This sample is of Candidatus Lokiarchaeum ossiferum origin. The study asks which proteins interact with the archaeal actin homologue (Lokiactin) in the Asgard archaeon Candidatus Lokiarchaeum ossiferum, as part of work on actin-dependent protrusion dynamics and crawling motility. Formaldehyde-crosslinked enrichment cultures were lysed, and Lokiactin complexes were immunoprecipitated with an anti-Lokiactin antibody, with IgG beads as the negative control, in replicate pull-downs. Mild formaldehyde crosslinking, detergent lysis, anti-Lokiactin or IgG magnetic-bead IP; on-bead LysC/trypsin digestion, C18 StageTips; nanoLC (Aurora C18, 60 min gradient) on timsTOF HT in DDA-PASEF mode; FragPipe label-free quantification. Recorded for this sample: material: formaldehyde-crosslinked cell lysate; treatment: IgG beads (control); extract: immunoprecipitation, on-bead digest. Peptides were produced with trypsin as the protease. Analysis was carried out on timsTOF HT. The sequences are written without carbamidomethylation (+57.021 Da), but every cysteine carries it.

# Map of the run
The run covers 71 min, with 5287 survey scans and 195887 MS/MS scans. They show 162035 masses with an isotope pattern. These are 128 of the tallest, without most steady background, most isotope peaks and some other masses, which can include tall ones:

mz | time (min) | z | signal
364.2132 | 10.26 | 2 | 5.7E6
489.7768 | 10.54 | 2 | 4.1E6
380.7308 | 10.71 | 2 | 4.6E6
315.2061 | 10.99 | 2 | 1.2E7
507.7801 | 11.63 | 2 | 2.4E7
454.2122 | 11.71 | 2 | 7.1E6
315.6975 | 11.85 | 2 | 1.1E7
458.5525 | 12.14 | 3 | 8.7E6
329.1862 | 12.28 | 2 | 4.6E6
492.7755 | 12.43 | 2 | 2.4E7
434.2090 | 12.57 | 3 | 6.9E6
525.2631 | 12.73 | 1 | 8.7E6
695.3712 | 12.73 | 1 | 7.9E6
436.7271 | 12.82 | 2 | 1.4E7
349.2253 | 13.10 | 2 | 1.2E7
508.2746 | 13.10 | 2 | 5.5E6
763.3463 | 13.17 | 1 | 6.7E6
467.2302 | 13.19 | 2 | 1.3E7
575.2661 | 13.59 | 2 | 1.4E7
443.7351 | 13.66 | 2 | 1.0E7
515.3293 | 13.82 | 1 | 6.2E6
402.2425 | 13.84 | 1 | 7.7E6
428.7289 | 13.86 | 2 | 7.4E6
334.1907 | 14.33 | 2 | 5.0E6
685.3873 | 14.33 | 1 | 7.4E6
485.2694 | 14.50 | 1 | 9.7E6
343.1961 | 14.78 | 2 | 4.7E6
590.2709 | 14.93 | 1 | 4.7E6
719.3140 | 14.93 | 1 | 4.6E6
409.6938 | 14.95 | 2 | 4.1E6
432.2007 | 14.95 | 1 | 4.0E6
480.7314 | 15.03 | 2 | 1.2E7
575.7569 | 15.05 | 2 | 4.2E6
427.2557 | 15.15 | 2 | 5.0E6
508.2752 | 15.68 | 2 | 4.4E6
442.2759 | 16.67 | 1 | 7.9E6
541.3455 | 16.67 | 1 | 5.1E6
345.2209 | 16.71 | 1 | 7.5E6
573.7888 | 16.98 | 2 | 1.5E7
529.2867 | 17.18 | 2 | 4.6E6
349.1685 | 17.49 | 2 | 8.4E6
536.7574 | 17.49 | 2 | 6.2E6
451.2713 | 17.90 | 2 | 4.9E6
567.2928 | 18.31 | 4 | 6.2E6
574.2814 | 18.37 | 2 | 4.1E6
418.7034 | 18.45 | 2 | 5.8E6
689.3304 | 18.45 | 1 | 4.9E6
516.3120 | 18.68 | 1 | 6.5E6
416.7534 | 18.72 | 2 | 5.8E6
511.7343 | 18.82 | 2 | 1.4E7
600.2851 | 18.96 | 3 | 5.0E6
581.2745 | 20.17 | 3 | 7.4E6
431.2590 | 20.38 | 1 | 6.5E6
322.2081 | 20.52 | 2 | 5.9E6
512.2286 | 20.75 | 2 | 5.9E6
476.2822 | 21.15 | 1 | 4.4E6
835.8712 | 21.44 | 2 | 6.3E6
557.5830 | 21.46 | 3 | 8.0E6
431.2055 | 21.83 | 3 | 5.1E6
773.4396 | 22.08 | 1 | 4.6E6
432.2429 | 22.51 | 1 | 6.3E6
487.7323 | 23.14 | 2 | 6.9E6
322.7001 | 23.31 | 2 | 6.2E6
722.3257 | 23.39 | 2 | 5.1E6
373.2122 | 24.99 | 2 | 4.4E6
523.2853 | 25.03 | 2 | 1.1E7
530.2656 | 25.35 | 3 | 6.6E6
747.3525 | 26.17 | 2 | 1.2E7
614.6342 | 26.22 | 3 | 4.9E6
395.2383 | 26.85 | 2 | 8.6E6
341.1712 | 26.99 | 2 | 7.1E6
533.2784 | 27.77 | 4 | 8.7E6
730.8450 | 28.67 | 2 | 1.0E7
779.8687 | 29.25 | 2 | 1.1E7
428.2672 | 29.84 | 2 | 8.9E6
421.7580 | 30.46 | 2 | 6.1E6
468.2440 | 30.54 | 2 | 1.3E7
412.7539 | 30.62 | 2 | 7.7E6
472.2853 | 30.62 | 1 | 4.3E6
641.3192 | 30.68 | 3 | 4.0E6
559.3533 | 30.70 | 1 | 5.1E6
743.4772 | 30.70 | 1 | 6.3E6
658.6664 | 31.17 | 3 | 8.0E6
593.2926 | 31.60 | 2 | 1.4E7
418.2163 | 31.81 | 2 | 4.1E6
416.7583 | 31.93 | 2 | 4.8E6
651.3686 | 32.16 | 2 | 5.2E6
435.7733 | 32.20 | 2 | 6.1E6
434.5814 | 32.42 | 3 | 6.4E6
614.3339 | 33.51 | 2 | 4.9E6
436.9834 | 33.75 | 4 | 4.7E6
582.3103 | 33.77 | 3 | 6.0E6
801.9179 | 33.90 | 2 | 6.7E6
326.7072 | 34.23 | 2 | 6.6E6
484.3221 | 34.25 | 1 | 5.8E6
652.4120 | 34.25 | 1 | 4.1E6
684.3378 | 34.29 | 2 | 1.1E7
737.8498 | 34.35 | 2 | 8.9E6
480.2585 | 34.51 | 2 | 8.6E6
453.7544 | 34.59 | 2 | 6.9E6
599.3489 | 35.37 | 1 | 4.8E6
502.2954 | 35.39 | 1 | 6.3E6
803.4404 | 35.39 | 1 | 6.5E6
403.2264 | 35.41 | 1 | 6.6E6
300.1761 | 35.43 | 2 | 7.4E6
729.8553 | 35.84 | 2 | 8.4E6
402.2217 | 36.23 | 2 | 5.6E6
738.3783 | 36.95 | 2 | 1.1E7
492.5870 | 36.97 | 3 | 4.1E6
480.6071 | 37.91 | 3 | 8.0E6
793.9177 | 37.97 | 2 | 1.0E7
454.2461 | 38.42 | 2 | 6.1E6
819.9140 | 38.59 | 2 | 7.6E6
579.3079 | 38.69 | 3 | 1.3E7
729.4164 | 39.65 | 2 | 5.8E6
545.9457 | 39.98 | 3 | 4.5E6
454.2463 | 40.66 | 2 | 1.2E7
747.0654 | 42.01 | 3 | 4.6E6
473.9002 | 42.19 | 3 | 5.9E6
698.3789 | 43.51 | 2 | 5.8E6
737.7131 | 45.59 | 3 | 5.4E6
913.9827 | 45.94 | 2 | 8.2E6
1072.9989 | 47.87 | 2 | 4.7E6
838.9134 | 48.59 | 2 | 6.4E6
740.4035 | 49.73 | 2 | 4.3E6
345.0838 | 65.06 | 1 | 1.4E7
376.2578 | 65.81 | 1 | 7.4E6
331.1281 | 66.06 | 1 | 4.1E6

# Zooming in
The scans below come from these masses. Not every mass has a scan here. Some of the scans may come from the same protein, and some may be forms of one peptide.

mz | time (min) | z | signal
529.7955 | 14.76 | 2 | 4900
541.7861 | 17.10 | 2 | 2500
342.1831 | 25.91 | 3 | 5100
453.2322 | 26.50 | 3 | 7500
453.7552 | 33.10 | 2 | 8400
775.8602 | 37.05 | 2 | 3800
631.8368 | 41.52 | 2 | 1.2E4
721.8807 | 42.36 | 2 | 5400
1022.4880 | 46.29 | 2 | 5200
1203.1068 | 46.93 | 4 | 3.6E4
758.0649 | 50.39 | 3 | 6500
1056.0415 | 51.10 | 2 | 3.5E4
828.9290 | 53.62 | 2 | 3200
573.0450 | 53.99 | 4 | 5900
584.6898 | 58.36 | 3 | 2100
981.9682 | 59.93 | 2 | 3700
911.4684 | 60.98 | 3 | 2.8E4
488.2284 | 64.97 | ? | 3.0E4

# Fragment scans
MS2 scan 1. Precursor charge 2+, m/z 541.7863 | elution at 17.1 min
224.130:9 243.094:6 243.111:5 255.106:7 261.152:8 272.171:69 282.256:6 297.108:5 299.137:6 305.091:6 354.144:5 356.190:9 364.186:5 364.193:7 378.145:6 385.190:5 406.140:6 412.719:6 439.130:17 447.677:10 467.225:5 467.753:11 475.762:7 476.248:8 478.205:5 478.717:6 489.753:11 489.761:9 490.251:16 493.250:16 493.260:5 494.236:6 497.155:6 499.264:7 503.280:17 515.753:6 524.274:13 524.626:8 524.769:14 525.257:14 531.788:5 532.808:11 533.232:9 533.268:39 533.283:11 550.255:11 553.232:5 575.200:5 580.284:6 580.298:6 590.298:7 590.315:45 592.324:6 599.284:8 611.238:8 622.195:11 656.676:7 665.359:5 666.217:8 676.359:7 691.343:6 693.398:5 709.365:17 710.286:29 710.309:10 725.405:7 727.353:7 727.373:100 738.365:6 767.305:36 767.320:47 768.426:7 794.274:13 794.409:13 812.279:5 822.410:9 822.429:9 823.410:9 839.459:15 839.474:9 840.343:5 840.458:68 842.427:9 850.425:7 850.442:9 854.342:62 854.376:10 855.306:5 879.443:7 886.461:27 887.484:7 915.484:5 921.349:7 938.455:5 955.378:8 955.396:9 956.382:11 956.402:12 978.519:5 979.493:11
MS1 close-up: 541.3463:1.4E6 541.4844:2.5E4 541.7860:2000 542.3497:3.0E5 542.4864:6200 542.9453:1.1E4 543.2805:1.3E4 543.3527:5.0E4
Shortlist: {"NQIHSLEGGK": "99%"}
Protein: Roadblock/LAMTOR2 domain-containing protein (NEF87_002141, A0ABY6HTH6)
Marked peaks:
* 727.373 = y7
* 840.458 = y8
* 590.315 = y6
* 533.268 = parent-NH3++
* 503.280 = y5
* 709.365 = y7-H2O
* 493.250 = b4
* 794.409 = a7
* 823.410 = b7 13C
* 822.410 = b7
* 356.190 = b3
* 476.248 = y9-NH3++
* 261.152 = y3
* 475.762 = y9-H2O++
* 364.193 = y7++
* 879.443 = b8
* 580.284 = b5
* 467.225 = int. HSLE
* 243.111 = b2

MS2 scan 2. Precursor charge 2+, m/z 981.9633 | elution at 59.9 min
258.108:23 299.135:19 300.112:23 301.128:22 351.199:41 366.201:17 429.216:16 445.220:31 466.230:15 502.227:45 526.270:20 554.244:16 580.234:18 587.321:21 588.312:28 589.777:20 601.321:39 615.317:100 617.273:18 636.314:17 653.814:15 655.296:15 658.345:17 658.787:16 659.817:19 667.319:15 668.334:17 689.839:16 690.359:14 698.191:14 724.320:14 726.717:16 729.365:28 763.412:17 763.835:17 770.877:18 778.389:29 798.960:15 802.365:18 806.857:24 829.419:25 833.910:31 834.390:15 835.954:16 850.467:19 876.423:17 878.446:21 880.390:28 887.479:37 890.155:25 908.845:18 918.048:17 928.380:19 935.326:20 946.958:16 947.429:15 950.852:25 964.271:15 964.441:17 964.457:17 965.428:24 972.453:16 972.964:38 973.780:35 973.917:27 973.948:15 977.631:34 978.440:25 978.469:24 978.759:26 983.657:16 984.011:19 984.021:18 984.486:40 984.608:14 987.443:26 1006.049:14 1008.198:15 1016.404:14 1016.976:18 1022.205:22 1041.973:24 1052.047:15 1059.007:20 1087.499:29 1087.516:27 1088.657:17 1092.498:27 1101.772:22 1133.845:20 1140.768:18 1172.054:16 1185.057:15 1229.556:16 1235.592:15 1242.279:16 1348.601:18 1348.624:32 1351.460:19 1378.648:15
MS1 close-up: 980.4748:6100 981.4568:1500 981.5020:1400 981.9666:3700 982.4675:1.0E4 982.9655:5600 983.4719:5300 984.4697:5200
Shortlist: {"APEFGINFTNGFTTDFGK": "90%"}
Protein: Dihydrolipoyl dehydrogenase (NEF87_001197, A0ABY6HN38)
Marked peaks:
* 615.317 = b6
* 502.227 = b5
* 351.199 = y3
* 972.964 = parent-H2O++
* 1348.624 = y12
* 1087.499 = y10
* 729.365 = b7
* 587.321 = a6
* 876.423 = b8
* 668.334 = y6
* 1378.648 = b13-H2O
* 466.230 = y4

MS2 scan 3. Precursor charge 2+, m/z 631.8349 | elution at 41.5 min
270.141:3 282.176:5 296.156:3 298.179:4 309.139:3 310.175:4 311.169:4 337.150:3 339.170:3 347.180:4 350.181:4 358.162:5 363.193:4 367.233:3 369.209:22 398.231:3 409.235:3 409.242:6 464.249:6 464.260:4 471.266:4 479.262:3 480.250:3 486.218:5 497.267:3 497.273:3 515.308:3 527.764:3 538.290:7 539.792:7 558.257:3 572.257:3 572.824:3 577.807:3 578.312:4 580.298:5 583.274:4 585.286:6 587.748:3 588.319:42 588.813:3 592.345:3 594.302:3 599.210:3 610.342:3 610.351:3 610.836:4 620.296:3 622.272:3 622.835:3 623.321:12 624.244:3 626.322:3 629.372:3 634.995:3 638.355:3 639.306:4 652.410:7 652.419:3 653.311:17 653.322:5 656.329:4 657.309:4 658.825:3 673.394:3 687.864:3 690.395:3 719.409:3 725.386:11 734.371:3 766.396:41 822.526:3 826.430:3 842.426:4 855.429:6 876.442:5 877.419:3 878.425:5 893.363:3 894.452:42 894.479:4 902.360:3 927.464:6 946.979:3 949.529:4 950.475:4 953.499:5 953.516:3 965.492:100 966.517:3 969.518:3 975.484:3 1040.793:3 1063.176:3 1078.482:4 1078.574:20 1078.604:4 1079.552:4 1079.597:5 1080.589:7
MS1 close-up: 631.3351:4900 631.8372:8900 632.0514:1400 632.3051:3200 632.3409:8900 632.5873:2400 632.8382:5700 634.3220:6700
Shortlist: {"SPIAQLDEVYK": "99%"}
Protein: Vitamin B12 import ATP-binding protein BtuD (NEF87_004693, A0ABY6HYE2)
Marked peaks:
* 965.492 = y8
* 588.319 = y10++
* 894.452 = y7
* 766.396 = y6
* 369.209 = b4
* 1078.574 = y9
* 653.311 = y5
* 623.321 = parent-NH3++
* 725.386 = b7
* 538.290 = y4
* 539.792 = y9++
* 409.242 = y3
* 358.162 = int. LDE
* 486.218 = int. QLDE
* 953.499 = b9
* 876.442 = y7-H2O
* 310.175 = y2
* 298.179 = b3
* 480.250 = b5-NH3
* 610.351 = b6
* 497.273 = b5
* 622.835 = parent-H2O++
* 479.262 = b5-H2O
* 877.419 = y7-NH3
* 592.345 = b6-H2O

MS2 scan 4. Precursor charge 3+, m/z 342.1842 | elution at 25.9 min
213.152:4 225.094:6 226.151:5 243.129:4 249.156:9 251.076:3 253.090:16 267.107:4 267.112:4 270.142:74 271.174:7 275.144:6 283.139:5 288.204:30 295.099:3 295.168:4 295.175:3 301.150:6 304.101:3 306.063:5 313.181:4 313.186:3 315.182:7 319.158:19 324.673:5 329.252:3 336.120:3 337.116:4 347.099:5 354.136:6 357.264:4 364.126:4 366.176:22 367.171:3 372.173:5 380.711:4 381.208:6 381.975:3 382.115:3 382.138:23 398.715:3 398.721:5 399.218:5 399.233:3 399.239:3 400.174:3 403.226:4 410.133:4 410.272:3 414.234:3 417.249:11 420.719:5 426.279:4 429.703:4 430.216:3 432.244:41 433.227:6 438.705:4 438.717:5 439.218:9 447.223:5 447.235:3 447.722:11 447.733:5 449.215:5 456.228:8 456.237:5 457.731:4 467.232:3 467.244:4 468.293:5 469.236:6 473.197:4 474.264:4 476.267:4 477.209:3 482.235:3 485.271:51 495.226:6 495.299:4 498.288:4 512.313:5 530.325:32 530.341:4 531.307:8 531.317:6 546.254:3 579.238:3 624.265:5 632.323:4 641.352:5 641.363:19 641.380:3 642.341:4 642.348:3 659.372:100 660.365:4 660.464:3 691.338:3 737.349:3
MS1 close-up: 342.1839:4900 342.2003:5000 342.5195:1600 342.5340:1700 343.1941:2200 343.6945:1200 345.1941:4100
Shortlist: {"IDHEIEIR": "99%"}
Protein: N-acetyltransferase domain-containing protein (NEF87_003066, A0ABY6HTE2)
Marked peaks:
* 659.372 = y5
* 530.325 = y4
* 288.204 = y2
* 382.138 = int. DHE
* 366.176 = b3
* 641.363 = y5-H2O
* 417.249 = y3
* 447.722 = y7-NH3++
* 456.228 = y7++
* 271.174 = y2-NH3
* 495.226 = b4
* 398.721 = y6++
* 512.313 = y4-H2O
* 447.223 = y7-H2O++
* 364.126 = int. DHE-H2O
* 399.233 = y3-H2O
* 642.348 = y5-NH3
* 477.209 = b4-H2O
* 737.349 = b6

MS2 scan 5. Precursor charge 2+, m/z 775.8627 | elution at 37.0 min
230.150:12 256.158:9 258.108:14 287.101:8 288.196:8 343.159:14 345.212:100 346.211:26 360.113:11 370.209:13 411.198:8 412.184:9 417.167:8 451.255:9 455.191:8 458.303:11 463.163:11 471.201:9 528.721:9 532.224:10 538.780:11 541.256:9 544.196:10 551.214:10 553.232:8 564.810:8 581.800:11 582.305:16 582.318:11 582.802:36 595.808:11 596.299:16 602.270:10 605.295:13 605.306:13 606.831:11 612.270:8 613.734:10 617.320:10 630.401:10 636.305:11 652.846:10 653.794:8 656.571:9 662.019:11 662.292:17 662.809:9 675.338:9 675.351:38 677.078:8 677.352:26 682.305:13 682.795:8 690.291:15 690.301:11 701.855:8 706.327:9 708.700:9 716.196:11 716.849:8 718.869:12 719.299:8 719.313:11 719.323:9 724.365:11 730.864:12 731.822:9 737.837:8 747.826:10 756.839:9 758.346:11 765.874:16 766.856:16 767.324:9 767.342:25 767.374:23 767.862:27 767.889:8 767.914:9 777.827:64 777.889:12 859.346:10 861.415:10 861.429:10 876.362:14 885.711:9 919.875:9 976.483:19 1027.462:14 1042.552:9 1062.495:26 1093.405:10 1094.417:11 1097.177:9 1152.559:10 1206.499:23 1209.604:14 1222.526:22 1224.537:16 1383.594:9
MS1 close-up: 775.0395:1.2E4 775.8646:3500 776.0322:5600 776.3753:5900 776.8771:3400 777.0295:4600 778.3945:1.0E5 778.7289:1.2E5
Shortlist: {"LGGTCSNWGCIPTK": "99%"}
Protein: Dihydrolipoyl dehydrogenase (NEF87_001197, A0ABY6HN38)
Marked peaks:
* 345.212 = y3
* 675.351 = y6
* 1062.495 = y9
* 767.342 = parent-NH3++
* 1206.499 = b11
* 1222.526 = y10
* 662.292 = y11++
* 766.856 = parent-H2O++
* 690.291 = b7
* 876.362 = b8
* 682.305 = y12-NH3++
* 230.150 = y2-H2O
* 719.313 = y13++
* 458.303 = y4
* 1094.417 = b10 13C
* 859.346 = b8-NH3
* 1093.405 = b10
* 861.429 = y7
* 471.201 = b5-H2O
* 653.794 = y11-NH3++

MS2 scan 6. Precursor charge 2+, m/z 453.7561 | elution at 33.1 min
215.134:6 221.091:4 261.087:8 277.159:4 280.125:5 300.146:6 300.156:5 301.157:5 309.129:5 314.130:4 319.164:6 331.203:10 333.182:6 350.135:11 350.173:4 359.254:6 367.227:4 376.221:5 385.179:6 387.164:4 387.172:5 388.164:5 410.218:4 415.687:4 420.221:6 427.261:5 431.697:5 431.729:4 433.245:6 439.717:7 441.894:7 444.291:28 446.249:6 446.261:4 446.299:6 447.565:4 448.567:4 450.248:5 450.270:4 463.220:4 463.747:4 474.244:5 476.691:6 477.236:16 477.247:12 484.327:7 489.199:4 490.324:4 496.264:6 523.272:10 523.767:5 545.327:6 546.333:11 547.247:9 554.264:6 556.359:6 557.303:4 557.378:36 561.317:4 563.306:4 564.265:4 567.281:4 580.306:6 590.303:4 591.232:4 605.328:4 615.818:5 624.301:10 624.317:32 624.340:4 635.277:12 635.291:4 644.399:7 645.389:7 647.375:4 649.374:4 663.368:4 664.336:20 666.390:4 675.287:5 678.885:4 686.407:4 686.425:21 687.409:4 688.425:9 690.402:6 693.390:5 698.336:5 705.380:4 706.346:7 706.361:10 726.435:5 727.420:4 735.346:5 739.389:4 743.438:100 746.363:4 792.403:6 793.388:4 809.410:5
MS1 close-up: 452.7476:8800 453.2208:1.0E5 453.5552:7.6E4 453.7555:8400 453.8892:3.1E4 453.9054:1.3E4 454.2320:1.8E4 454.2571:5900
Shortlist: {"YGEILVGR": "99%"}
Protein: Dihydrolipoyl dehydrogenase (NEF87_001197, A0ABY6HN38)
Marked peaks:
* 743.438 = y7
* 557.378 = y5
* 444.291 = y4
* 686.425 = y6
* 350.135 = b3
* 331.203 = y3
* 300.156 = int. GEI
* 427.261 = y4-NH3
* 463.220 = b4
* 221.091 = b2

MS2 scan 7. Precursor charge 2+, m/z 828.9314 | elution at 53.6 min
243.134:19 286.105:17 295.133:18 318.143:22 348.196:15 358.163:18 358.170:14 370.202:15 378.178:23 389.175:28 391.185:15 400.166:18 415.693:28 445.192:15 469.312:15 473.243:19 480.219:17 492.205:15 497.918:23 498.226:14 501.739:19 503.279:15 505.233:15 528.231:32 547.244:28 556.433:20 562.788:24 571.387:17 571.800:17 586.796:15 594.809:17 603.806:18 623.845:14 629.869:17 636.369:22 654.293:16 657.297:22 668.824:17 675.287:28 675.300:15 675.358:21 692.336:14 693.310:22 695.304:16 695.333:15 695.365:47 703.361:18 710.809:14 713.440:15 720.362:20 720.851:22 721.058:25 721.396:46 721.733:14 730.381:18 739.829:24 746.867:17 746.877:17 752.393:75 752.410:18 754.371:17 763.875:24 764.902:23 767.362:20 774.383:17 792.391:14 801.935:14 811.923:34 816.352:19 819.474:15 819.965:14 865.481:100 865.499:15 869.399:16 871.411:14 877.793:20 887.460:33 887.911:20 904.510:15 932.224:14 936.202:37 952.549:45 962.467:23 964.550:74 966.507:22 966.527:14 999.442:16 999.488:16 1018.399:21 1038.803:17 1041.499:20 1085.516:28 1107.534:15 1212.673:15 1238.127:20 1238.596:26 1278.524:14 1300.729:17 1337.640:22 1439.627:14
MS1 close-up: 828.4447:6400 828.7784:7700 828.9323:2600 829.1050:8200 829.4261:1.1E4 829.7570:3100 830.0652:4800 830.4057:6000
Shortlist: {"ELDSTFVLGNIGTYK": "99%"}
Protein: Inosine-5'-monophosphate dehydrogenase (NEF87_001438, A0ABY6HPA0)
Marked peaks:
* 865.481 = y8
* 752.393 = y7
* 964.550 = y9
* 695.365 = y6
* 887.460 = b8-H2O
* 528.231 = b5-H2O
* 962.467 = b9
* 693.310 = b6
* 243.134 = b2
* 358.163 = b3
* 445.192 = b4
* 675.300 = b6-H2O
* 1212.673 = y11
* 792.391 = b7

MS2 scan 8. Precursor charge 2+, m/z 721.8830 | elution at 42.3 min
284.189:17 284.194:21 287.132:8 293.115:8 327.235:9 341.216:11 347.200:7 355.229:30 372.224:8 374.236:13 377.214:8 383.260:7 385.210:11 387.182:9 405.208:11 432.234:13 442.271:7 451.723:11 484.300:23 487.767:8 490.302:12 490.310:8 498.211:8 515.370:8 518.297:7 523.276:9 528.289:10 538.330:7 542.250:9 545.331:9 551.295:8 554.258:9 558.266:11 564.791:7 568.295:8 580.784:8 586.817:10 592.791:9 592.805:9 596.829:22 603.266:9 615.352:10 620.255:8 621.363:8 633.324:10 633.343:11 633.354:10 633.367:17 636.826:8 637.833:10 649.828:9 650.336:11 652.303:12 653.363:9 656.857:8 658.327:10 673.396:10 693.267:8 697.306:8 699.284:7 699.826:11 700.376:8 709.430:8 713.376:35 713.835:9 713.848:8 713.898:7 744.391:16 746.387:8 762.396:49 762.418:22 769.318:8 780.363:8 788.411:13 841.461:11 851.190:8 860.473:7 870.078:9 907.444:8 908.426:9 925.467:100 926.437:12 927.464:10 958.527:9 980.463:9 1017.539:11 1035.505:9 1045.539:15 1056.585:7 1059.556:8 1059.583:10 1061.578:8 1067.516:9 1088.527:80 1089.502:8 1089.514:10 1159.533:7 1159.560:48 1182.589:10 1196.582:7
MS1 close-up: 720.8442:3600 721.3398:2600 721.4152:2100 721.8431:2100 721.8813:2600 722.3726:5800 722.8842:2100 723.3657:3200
Shortlist: {"LGIAYYETSALNK": "99%"}
Protein: Roadblock/LAMTOR2 domain-containing protein (NEF87_002141, A0ABY6HTH6)
Marked peaks:
* 925.467 = y8
* 1088.527 = y9
* 762.396 = y7
* 1159.560 = y10
* 713.376 = parent-NH3++
* 355.229 = b4
* 284.194 = b3
* 744.391 = y7-H2O
* 374.236 = y3
* 490.302 = a5
* 1182.589 = b11
* 615.352 = y6-H2O
* 633.354 = y6
* 908.426 = y8-NH3
* 980.463 = b9-H2O
* 327.235 = a4
* 636.826 = y11++
* 907.444 = y8-H2O
* 518.297 = b5

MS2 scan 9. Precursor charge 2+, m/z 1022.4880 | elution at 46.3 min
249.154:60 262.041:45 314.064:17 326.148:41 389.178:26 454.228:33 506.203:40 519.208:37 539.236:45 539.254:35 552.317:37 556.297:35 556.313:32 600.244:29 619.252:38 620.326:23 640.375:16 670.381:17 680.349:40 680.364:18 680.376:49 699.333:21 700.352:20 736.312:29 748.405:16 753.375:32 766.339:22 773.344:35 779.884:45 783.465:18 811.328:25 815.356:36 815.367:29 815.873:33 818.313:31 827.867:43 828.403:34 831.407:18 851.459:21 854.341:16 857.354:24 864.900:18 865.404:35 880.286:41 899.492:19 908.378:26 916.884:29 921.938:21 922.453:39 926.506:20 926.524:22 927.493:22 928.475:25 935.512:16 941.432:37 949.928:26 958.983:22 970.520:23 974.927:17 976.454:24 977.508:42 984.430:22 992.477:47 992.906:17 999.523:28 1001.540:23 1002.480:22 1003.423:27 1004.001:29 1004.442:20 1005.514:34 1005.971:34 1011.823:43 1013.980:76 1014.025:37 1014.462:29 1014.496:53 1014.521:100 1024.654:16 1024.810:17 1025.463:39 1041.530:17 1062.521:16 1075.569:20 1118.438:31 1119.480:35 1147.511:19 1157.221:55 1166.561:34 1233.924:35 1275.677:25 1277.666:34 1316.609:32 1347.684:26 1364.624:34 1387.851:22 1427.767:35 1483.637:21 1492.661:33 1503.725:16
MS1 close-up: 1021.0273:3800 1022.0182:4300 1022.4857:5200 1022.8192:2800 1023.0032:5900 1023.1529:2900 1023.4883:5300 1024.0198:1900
Shortlist: {"TTLVHQFVDSTFENDYK": "90%"}
Protein: Roadblock/LAMTOR2 domain-containing protein (NEF87_002141, A0ABY6HTH6)
Marked peaks:
* 1013.980 = parent-NH3++
* 680.376 = b6
* 552.317 = b5
* 815.356 = y6
* 865.404 = y14++ 13C
* 539.254 = y4
* 1364.624 = y11
* 815.873 = y13++ 13C
* 1492.661 = y12
* 753.375 = b13++
* 815.367 = y13++
* 1003.423 = y8
* 926.506 = b8
* 864.900 = y14++
* 1041.530 = b9

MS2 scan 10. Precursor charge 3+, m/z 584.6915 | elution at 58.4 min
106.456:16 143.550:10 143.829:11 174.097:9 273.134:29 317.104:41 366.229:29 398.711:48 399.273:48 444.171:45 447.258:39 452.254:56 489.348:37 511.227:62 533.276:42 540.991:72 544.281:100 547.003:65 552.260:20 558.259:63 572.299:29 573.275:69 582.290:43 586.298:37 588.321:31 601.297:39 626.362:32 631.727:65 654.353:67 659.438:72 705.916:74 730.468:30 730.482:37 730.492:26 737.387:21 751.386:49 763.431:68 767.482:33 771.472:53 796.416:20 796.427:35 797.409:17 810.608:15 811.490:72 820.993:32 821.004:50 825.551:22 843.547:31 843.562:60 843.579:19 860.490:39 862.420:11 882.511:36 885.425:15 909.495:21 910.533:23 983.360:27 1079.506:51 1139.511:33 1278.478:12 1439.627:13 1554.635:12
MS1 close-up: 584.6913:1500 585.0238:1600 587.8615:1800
Shortlist: {"IPLVDSNGILAGLITKK": "90%"}
Protein: Inosine-5'-monophosphate dehydrogenase (NEF87_001438, A0ABY6HPA0)
Marked peaks:
* 705.916 = y14-H2O++
* 811.490 = y16-NH3++
* 659.438 = y6
* 843.562 = y8
* 771.472 = y15++
* 730.482 = y7
* 489.348 = y4
* 825.551 = y8-H2O
* 909.495 = b9
* 796.416 = b8

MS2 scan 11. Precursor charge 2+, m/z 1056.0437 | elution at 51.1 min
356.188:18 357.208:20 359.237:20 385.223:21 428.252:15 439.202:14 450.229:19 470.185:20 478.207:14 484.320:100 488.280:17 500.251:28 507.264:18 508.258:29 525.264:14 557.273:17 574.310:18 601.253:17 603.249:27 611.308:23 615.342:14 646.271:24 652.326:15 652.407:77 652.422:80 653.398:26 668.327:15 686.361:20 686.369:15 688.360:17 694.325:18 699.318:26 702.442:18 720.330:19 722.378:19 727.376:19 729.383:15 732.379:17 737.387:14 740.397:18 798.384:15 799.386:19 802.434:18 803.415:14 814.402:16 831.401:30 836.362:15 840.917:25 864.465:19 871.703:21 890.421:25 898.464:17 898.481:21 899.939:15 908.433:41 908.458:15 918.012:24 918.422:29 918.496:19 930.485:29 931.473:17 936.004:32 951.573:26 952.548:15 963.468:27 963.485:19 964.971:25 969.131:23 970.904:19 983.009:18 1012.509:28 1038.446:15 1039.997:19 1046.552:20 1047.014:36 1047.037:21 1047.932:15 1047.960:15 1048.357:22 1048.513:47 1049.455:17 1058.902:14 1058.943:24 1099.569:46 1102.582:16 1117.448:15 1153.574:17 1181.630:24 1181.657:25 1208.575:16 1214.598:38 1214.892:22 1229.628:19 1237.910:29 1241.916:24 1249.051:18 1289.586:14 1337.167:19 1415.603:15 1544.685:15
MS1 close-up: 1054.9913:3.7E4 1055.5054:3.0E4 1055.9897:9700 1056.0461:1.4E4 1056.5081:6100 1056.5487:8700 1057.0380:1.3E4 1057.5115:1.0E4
Shortlist: {"NQGLSVQGIDPAENISEIAR": "90%"}
Protein: Class I SAM-dependent methyltransferase (NEF87_004330, A0ABY6HX06)
Marked peaks:
* 1099.569 = y10
* 1214.598 = y11
* 500.251 = b5
* 1012.509 = b10
* 840.917 = y16-H2O++
* 1047.037 = parent-H2O++
* 359.237 = y3
* 727.376 = b7
* 802.434 = y7
* 488.280 = y4
* 931.473 = y8

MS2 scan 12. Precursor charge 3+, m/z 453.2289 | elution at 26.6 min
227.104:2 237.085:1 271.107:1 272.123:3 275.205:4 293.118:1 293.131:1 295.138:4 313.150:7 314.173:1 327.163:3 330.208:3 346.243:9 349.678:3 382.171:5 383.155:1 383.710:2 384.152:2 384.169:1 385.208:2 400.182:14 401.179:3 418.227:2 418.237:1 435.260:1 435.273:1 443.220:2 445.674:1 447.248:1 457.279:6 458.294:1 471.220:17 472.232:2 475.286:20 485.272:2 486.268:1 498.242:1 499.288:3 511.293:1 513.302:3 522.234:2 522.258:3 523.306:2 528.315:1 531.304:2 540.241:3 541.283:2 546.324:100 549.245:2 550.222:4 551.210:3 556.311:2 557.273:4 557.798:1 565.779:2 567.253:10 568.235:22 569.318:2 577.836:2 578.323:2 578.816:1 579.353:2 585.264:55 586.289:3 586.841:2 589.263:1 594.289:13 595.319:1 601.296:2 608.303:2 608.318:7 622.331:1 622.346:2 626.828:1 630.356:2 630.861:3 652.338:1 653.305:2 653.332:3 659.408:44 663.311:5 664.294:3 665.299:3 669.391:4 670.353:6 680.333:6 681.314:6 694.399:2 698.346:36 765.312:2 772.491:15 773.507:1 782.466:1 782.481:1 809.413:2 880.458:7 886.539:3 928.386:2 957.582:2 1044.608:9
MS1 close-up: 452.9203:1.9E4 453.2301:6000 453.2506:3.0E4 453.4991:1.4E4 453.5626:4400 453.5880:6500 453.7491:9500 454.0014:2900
Shortlist: {"AVGSYADDRYIK": "80%"}
Protein: Inosine-5'-monophosphate dehydrogenase (NEF87_001438, A0ABY6HPA0), if the peptide is right
Marked peaks:
* 594.289 = y10++
* 880.458 = y7
* 557.273 = y9-NH3++
* 522.258 = y8++
* 664.294 = b7
* 809.413 = y6
* 579.353 = y4
* 565.779 = y9++
* 694.399 = y5

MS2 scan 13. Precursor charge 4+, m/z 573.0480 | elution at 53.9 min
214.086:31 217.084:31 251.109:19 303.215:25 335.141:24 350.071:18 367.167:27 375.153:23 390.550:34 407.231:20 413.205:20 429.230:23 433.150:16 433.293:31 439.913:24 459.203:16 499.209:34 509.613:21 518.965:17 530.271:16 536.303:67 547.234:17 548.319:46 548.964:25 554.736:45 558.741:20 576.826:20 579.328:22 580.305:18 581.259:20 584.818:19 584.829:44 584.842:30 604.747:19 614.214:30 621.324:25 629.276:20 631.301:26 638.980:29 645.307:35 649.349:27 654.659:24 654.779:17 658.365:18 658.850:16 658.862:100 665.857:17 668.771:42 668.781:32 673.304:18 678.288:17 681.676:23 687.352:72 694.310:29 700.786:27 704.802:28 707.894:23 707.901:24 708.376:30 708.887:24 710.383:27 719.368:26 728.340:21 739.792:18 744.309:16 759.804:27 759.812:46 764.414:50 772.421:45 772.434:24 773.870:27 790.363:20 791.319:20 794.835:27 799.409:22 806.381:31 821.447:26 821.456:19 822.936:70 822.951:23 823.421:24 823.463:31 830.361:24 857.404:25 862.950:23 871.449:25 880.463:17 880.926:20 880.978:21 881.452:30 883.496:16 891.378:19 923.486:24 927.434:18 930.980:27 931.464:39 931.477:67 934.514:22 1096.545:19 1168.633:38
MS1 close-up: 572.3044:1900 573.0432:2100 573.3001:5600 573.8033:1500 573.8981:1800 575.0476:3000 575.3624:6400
Shortlist: {"LVSETDTEVFPHLIEEFRK": "99%"}
Protein: glutamine--fructose-6-phosphate transaminase (isomerizing) (NEF87_001824, A0ABY6HSU1)
Marked peaks:
* 822.936 = y13++
* 536.303 = y8++
* 772.421 = y12++
* 584.829 = y9++
* 1168.633 = y9
* 645.307 = b6
* 708.376 = y5
* 649.349 = y10-H2O++
* 930.980 = y15++
* 303.215 = y2
* 871.449 = y14-H2O++
* 548.964 = y13+++
* 857.404 = b8-H2O
* 707.894 = y11++
* 429.230 = b4
* 579.328 = y4
* 728.340 = b7-H2O
* 821.456 = y6
* 658.365 = y10++
* 880.463 = y14++

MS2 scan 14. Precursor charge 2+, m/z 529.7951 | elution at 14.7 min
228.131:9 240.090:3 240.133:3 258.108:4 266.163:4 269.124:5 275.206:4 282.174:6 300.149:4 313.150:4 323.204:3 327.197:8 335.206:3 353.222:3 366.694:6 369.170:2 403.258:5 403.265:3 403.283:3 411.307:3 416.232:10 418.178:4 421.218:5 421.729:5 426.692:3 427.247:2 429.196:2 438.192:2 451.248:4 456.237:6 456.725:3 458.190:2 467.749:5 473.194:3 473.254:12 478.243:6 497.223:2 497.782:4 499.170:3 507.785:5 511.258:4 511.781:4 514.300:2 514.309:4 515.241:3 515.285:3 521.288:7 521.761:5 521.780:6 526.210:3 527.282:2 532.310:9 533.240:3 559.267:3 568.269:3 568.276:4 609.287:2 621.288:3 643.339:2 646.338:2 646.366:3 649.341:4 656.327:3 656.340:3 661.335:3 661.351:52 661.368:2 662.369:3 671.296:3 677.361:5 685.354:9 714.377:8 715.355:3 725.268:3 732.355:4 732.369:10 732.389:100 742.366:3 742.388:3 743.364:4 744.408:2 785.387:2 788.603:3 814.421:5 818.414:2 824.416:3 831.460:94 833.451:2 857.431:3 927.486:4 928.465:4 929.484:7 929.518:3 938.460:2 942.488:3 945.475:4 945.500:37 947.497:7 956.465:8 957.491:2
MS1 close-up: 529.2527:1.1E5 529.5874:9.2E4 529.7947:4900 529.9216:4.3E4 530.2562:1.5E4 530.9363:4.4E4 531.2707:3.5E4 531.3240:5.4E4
Shortlist: {"LNVAEEQKK": "99%"}
Protein: N-acetyltransferase domain-containing protein (NEF87_003066, A0ABY6HTE2)
Marked peaks:
* 732.389 = y6
* 831.460 = y7
* 661.351 = y5
* 945.500 = y8
* 473.254 = y8++
* 416.232 = y7++
* 532.310 = y4
* 228.131 = b2
* 327.197 = b3
* 714.377 = y6-H2O
* 521.288 = parent-NH3++
* 366.694 = y6++
* 814.421 = y7-NH3
* 927.486 = y8-H2O
* 928.465 = y8-NH3
* 275.206 = y2
* 258.108 = int. EQ
* 515.285 = y4-NH3
* 403.265 = y3
* 656.327 = b6
* 715.355 = y6-NH3
* 458.190 = int. AEEQ
* 514.300 = y4-H2O
* 527.282 = b5
* 429.196 = int. VAEE
* 643.339 = y5-H2O

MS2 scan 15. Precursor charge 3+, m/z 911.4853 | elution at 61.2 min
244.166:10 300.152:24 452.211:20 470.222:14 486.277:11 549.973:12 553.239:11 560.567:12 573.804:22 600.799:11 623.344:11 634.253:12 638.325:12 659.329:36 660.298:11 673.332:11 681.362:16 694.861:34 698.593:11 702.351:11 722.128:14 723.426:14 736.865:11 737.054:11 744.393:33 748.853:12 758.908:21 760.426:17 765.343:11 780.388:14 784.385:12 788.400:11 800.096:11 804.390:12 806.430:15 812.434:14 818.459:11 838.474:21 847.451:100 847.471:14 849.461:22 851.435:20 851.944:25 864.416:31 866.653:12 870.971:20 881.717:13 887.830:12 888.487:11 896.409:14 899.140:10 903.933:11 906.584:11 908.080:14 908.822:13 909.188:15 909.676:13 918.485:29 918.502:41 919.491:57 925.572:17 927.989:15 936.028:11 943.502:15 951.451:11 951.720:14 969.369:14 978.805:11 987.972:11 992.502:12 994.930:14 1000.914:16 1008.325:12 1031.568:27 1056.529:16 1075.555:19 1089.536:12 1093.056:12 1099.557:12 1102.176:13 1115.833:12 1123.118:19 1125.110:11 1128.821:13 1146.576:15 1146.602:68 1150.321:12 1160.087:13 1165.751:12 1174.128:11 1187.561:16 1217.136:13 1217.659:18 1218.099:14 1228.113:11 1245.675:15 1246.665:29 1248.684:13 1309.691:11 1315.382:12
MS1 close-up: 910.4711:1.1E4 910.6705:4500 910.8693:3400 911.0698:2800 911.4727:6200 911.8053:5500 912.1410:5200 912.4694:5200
Shortlist: {"DAISTYNVKPGELVVDIASNDGTLLK": "99%"}
Protein: Class I SAM-dependent methyltransferase (NEF87_004330, A0ABY6HX06)
Marked peaks:
* 847.451 = y8
* 1146.602 = y11
* 694.861 = b13++
* 744.393 = b14++
* 864.416 = b8
* 918.485 = y9
* 1031.568 = y10
* 300.152 = b3
* 573.804 = b11++
* 849.461 = y24+++
* 870.971 = y17++
* 851.435 = b16++
* 1123.118 = y21++
* 760.426 = y7
* 943.502 = b18++
* 1146.576 = b11
* 1245.675 = y12
* 470.222 = b5-H2O
* 1217.136 = y23++
* 638.325 = b12++
* 1093.056 = b21-NH3++
* 992.502 = b9
* 1089.536 = b10
* 765.343 = b7
* 1228.113 = b24-H2O++
* 623.344 = y12++

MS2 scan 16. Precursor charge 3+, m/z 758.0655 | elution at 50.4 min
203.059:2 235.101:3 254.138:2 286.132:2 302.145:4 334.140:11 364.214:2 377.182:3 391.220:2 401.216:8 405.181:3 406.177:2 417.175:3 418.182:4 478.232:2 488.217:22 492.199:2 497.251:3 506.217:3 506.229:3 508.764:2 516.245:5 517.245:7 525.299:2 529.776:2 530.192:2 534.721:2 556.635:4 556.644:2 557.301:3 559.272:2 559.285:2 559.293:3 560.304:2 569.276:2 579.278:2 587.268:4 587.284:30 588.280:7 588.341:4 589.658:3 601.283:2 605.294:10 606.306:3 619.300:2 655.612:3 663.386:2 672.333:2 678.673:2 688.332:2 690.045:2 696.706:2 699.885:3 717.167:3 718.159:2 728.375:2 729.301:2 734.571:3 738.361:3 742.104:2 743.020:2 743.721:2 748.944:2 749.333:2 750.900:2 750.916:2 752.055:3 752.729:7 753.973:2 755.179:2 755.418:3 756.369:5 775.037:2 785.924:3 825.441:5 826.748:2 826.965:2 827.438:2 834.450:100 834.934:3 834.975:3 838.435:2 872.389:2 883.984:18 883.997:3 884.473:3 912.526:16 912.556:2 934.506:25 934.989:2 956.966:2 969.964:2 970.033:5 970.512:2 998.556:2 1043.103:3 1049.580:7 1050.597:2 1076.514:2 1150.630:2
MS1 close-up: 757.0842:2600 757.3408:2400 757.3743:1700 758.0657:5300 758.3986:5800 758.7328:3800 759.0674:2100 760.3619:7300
Shortlist: {"ADFATVPATTFTHPNIGSVGLR": "90%"}
Protein: Dihydrolipoyl dehydrogenase (NEF87_001197, A0ABY6HN38)
Marked peaks:
* 834.450 = y16++
* 587.284 = b6-H2O
* 934.506 = y18++
* 488.217 = b5-H2O
* 883.984 = y17++
* 912.526 = y9
* 334.140 = b3
* 605.294 = b6
* 1049.580 = y10
* 825.441 = y16-H2O++
* 970.033 = y19++
* 588.341 = y6
* 506.229 = b5
* 752.055 = parent-H2O+++
* 785.924 = y15++
* 405.181 = b4
* 699.885 = y13++
* 377.182 = a4
* 525.299 = y10++
* 1150.630 = y11
* 478.232 = a5

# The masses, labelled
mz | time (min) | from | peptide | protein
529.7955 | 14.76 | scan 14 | LNVAEEQKK | N-acetyltransferase domain-containing protein (A0ABY6HTE2)
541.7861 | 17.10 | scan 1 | NQIHSLEGGK | Roadblock/LAMTOR2 domain-containing protein (A0ABY6HTH6)
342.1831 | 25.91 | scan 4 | IDHEIEIR | N-acetyltransferase domain-containing protein (A0ABY6HTE2)
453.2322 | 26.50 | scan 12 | AVGSYADDRYIK (uncertain) | Inosine-5'-monophosphate dehydrogenase (A0ABY6HPA0), if the peptide is right
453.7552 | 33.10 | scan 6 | YGEILVGR | Dihydrolipoyl dehydrogenase (A0ABY6HN38)
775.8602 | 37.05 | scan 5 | LGGTCSNWGCIPTK | Dihydrolipoyl dehydrogenase (A0ABY6HN38)
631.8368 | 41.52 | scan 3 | SPIAQLDEVYK | Vitamin B12 import ATP-binding protein BtuD (A0ABY6HYE2)
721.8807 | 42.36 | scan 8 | LGIAYYETSALNK | Roadblock/LAMTOR2 domain-containing protein (A0ABY6HTH6)
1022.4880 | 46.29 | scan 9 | TTLVHQFVDSTFENDYK | Roadblock/LAMTOR2 domain-containing protein (A0ABY6HTH6)
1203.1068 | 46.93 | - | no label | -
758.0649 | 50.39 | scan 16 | ADFATVPATTFTHPNIGSVGLR | Dihydrolipoyl dehydrogenase (A0ABY6HN38)
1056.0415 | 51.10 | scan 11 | NQGLSVQGIDPAENISEIAR | Class I SAM-dependent methyltransferase (A0ABY6HX06)
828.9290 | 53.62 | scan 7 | ELDSTFVLGNIGTYK | Inosine-5'-monophosphate dehydrogenase (A0ABY6HPA0)
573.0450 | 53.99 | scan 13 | LVSETDTEVFPHLIEEFRK | glutamine--fructose-6-phosphate transaminase (isomerizing) (A0ABY6HSU1)
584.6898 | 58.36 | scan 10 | IPLVDSNGILAGLITKK | Inosine-5'-monophosphate dehydrogenase (A0ABY6HPA0)
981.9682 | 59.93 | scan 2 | APEFGINFTNGFTTDFGK | Dihydrolipoyl dehydrogenase (A0ABY6HN38)
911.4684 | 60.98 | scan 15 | DAISTYNVKPGELVVDIASNDGTLLK | Class I SAM-dependent methyltransferase (A0ABY6HX06)
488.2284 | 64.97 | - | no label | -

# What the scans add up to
- Scans 1, 8 and 9: 3 peptides of Roadblock/LAMTOR2 domain-containing protein (NEF87_002141, A0ABY6HTH6). These scans cover residues 137-146, 173-189 and 295-307 of its 332 residues.
- Scans 2, 5, 6 and 16: 4 peptides of Dihydrolipoyl dehydrogenase (NEF87_001197, A0ABY6HN38). These scans cover residues 42-55, 71-88, 372-393 and 401-408 of its 501 residues.
- Scans 4 and 14: 2 peptides of N-acetyltransferase domain-containing protein (NEF87_003066, A0ABY6HTE2). These scans cover residues 25-33 and 150-157 of its 160 residues.
- Scans 7 and 10: 2 peptides of Inosine-5'-monophosphate dehydrogenase (NEF87_001438, A0ABY6HPA0). These scans cover residues 211-227 and 296-310 of its 509 residues. Scan 12 may belong here too.
- Scans 11 and 15: 2 peptides of Class I SAM-dependent methyltransferase (NEF87_004330, A0ABY6HX06). These scans cover residues 89-114 and 118-137 of its 408 residues.